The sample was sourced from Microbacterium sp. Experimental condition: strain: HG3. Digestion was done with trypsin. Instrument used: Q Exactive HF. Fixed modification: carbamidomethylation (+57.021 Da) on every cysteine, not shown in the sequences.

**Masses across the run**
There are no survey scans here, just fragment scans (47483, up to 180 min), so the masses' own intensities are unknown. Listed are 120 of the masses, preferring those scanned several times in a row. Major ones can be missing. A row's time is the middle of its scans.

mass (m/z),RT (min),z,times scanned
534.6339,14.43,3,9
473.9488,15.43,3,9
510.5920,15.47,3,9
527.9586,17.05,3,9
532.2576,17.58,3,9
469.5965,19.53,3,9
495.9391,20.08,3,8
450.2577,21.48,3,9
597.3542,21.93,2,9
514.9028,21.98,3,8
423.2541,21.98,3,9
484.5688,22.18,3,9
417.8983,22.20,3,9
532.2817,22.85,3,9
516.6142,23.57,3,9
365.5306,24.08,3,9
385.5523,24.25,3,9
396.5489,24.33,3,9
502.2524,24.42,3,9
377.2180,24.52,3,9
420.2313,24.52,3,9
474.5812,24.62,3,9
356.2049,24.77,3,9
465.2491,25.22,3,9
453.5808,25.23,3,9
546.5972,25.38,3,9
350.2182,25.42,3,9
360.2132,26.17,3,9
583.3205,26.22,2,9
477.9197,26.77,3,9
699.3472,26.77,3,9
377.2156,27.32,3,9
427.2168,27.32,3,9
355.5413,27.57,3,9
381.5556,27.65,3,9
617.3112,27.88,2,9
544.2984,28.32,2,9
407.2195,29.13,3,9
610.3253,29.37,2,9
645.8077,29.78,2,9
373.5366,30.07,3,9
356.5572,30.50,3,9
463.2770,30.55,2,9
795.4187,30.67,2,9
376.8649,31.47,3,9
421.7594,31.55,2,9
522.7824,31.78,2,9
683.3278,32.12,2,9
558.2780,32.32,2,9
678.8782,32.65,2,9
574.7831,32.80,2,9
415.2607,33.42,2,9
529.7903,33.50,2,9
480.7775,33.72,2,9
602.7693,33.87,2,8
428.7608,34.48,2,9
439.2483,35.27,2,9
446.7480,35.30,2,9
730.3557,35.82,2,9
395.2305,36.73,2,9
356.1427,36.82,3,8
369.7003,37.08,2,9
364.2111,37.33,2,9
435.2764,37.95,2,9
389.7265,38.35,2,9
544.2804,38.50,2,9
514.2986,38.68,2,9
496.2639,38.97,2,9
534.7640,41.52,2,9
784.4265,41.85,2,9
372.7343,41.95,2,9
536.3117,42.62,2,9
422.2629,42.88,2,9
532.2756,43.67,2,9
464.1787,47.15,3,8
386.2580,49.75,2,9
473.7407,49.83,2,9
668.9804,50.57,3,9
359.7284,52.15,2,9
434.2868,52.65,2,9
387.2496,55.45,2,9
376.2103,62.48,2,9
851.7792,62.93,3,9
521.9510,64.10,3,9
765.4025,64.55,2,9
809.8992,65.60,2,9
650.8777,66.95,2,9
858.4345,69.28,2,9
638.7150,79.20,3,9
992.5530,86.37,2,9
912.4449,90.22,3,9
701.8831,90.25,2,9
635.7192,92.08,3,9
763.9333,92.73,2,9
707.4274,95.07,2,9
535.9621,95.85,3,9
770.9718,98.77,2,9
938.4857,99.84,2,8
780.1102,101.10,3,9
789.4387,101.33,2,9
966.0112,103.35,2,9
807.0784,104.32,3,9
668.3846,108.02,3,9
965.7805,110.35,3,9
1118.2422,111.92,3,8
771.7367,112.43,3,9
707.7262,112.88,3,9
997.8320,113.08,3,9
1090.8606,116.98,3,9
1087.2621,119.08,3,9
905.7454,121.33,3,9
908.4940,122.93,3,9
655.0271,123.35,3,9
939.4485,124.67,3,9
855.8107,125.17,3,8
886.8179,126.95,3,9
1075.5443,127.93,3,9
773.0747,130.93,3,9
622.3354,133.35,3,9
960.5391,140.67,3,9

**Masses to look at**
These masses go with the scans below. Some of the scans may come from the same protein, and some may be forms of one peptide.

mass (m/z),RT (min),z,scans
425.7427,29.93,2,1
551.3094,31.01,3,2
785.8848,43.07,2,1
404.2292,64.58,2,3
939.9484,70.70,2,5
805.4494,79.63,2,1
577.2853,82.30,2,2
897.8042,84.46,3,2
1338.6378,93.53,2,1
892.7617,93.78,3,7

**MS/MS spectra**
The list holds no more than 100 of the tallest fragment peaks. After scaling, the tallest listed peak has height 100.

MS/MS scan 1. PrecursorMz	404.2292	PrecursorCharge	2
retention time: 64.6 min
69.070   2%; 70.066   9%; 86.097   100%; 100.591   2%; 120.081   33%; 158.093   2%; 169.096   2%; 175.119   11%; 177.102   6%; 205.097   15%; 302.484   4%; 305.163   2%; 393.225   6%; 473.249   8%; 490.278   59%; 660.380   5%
Peptide call: FGIPAFR
Estimated probability: 0.95
Marked peaks: immonium P at 70.066 | immonium L/I at 86.097 | immonium F at 120.081 | y1-NH3 at 158.093 | PA internal at 169.096 | y1 at 175.119 | a2 at 177.102 | b2 at 205.097 | y2-NH3 at 305.163 | y3 at 393.225 | y4-NH3 at 473.249 | y4 at 490.278 | y6 at 660.380

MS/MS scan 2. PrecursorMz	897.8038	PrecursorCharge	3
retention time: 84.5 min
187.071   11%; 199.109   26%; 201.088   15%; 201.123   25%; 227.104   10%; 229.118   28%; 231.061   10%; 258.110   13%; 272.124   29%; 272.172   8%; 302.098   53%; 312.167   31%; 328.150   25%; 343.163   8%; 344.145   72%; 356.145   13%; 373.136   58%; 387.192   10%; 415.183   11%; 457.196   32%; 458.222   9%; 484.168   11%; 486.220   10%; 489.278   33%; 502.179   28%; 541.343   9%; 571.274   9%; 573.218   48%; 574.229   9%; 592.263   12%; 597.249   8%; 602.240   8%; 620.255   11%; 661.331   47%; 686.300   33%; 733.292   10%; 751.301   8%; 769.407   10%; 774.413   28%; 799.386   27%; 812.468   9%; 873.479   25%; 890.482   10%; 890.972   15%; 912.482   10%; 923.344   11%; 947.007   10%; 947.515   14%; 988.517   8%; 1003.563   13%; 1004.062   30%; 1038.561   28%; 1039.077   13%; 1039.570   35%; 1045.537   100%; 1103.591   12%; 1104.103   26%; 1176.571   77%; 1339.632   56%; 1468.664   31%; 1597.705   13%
Peptide call: IDDAAEALIIEGTGQRPEAAELVGPR
Estimated probability: 0.99
Marked peaks: a2 at 201.123 | b2 at 229.118 | DAA internal at 258.110 | AAE internal at 272.124 | y2 at 272.172 | DDA internal at 302.098 | y3-NH3 at 312.167 | AAEA internal at 343.163 | b3 at 344.145 | DDAA internal at 373.136 | b4 at 415.183 | a5 at 458.222 | b5 at 486.220 | y5 at 541.343 | b6-H2O at 597.249 | b7 at 686.300 | y15++ at 769.407 | b8 at 799.386 | y8 at 812.468 | y17++ at 890.482 | b9 at 912.482 | y18++ at 947.007 | y18++ isotope at 947.515 | y19++ at 1003.563 | y19++ isotope at 1004.062 | y10 at 1038.561 | y20++ at 1039.077 | y10 isotope at 1039.570 | y21++ at 1103.591
Likely co-fragmented peptide: TPEEYMGDVIGDLNSR, charge 2, m/z 898.41; its peaks: b2 at 199.109 | b3 at 328.150 | b4 at 457.196 | y4 at 489.278 | b5 at 620.255 | y6 at 661.331 | b6 at 751.301 | y7 at 774.413 | y8 at 873.479 | b8 at 923.344 | y11 at 1176.571 | y12 at 1339.632

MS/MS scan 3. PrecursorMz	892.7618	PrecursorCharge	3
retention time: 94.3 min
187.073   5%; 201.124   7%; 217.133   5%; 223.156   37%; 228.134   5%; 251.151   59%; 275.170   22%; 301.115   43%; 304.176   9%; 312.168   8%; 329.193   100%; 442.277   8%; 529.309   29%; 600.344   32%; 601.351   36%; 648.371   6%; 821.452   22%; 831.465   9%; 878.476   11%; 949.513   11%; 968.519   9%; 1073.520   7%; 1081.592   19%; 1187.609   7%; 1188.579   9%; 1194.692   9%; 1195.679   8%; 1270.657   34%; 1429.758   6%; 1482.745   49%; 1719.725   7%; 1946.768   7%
Peptide call: NGEVDMVETGSQELIDQVKDVDGAK
Estimated probability: 0.60
Marked peaks: y2-NH3 at 201.124 | y3 at 275.170 | b3 at 301.115 | y8 at 831.465 | y11 at 1187.609 | y22++ at 1188.579 | y13 at 1429.758

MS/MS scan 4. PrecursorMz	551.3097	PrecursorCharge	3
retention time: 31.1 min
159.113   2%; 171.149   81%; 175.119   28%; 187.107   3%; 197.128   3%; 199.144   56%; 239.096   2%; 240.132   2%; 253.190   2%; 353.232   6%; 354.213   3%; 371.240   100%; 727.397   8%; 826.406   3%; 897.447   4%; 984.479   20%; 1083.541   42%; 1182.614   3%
Peptide call: VVVSAGGTREPIDPVR
Estimated probability: 0.60
Marked peaks: VS-CO internal at 159.113 | a2 at 171.149 | y1 at 175.119 | VS internal at 187.107 | PV internal at 197.128 | b2 at 199.144 | y3-H2O at 353.232 | y3-NH3 at 354.213 | y3 at 371.240 | y14++ at 727.397

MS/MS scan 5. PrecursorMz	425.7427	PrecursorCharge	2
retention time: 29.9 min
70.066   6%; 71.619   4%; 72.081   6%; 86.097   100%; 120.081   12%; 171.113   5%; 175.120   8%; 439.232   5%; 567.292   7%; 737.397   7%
Peptide call: LGLQTYR
Estimated probability: 0.99
Marked peaks: immonium L/I at 86.097 | b2 at 171.113 | y1 at 175.120 | y3 at 439.232 | y4 at 567.292 | y6 at 737.397

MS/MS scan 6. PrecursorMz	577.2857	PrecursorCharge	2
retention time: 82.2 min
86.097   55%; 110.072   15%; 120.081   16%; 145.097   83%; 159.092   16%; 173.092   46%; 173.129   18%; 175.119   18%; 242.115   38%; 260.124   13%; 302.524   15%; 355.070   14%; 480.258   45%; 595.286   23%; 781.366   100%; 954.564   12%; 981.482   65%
Peptide call: TASIWDAFSR
Estimated probability: 0.99
Marked peaks: immonium L/I at 86.097 | immonium F at 120.081 | a2 at 145.097 | immonium W at 159.092 | b2 at 173.092 | y1 at 175.119 | b3-H2O at 242.115 | b3 at 260.124 | y4 at 480.258 | y5 at 595.286 | y6 at 781.366 | y8 at 981.482

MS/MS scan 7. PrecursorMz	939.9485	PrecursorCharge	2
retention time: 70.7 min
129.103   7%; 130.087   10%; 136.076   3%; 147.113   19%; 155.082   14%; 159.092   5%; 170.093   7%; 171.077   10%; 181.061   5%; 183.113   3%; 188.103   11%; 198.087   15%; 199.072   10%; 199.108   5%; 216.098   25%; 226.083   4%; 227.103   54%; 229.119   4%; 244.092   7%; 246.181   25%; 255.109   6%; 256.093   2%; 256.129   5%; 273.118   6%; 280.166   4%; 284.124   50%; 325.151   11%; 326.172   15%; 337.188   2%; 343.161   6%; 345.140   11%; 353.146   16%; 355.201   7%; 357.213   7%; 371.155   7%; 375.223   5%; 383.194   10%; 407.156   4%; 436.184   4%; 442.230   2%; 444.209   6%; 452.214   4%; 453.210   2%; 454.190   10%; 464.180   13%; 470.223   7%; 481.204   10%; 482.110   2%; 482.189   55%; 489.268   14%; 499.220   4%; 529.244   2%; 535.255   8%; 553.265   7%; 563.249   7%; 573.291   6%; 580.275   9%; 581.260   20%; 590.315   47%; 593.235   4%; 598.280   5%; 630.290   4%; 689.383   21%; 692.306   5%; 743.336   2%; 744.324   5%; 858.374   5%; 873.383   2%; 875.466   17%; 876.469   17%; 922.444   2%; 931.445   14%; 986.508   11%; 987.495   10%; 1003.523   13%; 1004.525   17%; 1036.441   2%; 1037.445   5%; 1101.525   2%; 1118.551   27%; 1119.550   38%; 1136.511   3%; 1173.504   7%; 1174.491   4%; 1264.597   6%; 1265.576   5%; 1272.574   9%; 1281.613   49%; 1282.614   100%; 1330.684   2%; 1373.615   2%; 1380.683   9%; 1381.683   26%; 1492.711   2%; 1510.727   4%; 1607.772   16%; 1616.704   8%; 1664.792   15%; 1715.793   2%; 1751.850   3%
Peptide call: QSGPEVYDQWVTNEVK
Estimated probability: 0.99
Marked peaks: y1-H2O at 129.103 | y1-NH3 at 130.087 | immonium Y at 136.076 | y1 at 147.113 | GP internal at 155.082 | immonium W at 159.092 | a2 at 188.103 | b2-H2O at 198.087 | b2-NH3 at 199.072 | PE-CO internal at 199.108 | b2 at 216.098 | PE internal at 227.103 | EV internal at 229.119 | DQ internal at 244.092 | y2 at 246.181 | b3-H2O at 255.109 | b3-NH3 at 256.093 | b3 at 273.118 | GPE internal at 284.124 | NEV-H2O internal at 325.151 | PEV internal at 326.172 | NEV internal at 343.161 | TNE internal at 345.140 | b4-NH3 at 353.146 | y3-H2O at 357.213 | SGPE internal at 371.155 | y3 at 375.223 | GPEV internal at 383.194 | YDQ internal at 407.156 | VTNE internal at 444.209 | b5-H2O at 481.204 | b5-NH3 at 482.189 | y4 at 489.268 | b5 at 499.220 | DQWV internal at 529.244 | y5-NH3 at 573.291 | b6-H2O at 580.275 | b6-NH3 at 581.260 | y5 at 590.315 | YDQW internal at 593.235 | b6 at 598.280 | y6 at 689.383 | b7-H2O at 743.336 | b7-NH3 at 744.324 | y7 at 875.466 | y7 isotope at 876.469 | y8 at 1003.523 | y9-NH3 at 1101.525 | y9 at 1118.551 | y9 isotope at 1119.550 | y10-NH3 at 1264.597 | y10 at 1281.613 | b12-NH3 at 1373.615 | y11 at 1380.683 | y12-NH3 at 1492.711

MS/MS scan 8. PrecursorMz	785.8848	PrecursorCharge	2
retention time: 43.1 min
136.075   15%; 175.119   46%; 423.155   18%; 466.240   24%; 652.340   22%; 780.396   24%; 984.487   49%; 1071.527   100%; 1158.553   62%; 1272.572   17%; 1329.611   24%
Peptide call: GALGNSSGFQSVQYR
Estimated probability: 0.99
Marked peaks: immonium Y at 136.075 | y1 at 175.119 | y3 at 466.240 | y5 at 652.340 | y6 at 780.396 | y8 at 984.487 | y9 at 1071.527 | y10 at 1158.553 | y12 at 1329.611

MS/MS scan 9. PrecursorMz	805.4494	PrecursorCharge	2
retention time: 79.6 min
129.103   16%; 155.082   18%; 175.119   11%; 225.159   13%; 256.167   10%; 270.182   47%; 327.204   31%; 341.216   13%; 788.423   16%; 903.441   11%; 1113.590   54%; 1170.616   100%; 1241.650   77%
Peptide call: IGVVAGPLDLNTVADR
Estimated probability: 0.90
Marked peaks: GP internal at 155.082 | y1 at 175.119 | GVV internal at 256.167 | b3 at 270.182 | GVVA internal at 327.204 | y7 at 788.423 | y8 at 903.441 | y10 at 1113.590 | y11 at 1170.616 | y12 at 1241.650

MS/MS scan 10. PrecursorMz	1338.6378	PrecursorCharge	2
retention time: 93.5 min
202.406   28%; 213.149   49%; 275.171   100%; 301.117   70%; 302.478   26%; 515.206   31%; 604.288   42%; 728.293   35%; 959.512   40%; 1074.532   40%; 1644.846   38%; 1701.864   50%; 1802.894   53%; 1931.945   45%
Peptide call: NGEVDMVETGSQELIDQVKDVDGAK
Estimated probability: 0.90
Marked peaks: y3 at 275.171 | b3 at 301.117 | b5 at 515.206 | y6 at 604.288 | b7-NH3 at 728.293 | y9 at 959.512 | y10 at 1074.532 | y15 at 1644.846 | y16 at 1701.864 | y17 at 1802.894 | y18 at 1931.945

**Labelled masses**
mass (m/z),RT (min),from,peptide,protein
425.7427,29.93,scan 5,LGLQTYR,Beta-glucosidase (A0AAD3X0G4)
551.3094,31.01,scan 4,VVVSAGGTREPIDPVR (uncertain),"coaBC, if the peptide is right"
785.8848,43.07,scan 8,GALGNSSGFQSVQYR,kynA
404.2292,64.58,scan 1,FGIPAFR,Uncharacterized protein (A0AAD3X0R4)
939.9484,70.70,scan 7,QSGPEVYDQWVTNEVK,-
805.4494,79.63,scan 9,IGVVAGPLDLNTVADR,-
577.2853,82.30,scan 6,TASIWDAFSR,Beta-glucosidase (A0AAD3X0G4)
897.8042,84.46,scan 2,IDDAAEALIIEGTGQRPEAAELVGPR,-
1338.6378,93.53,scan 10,NGEVDMVETGSQELIDQVKDVDGAK,-
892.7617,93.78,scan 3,NGEVDMVETGSQELIDQVKDVDGAK (uncertain),-

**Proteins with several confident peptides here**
- Scans 5 and 6: 2 peptides of Beta-glucosidase (F6W70_11570, A0AAD3X0G4, Microbacterium maritypicum). These scans cover residues 33-42 and 73-79 of its 479 residues.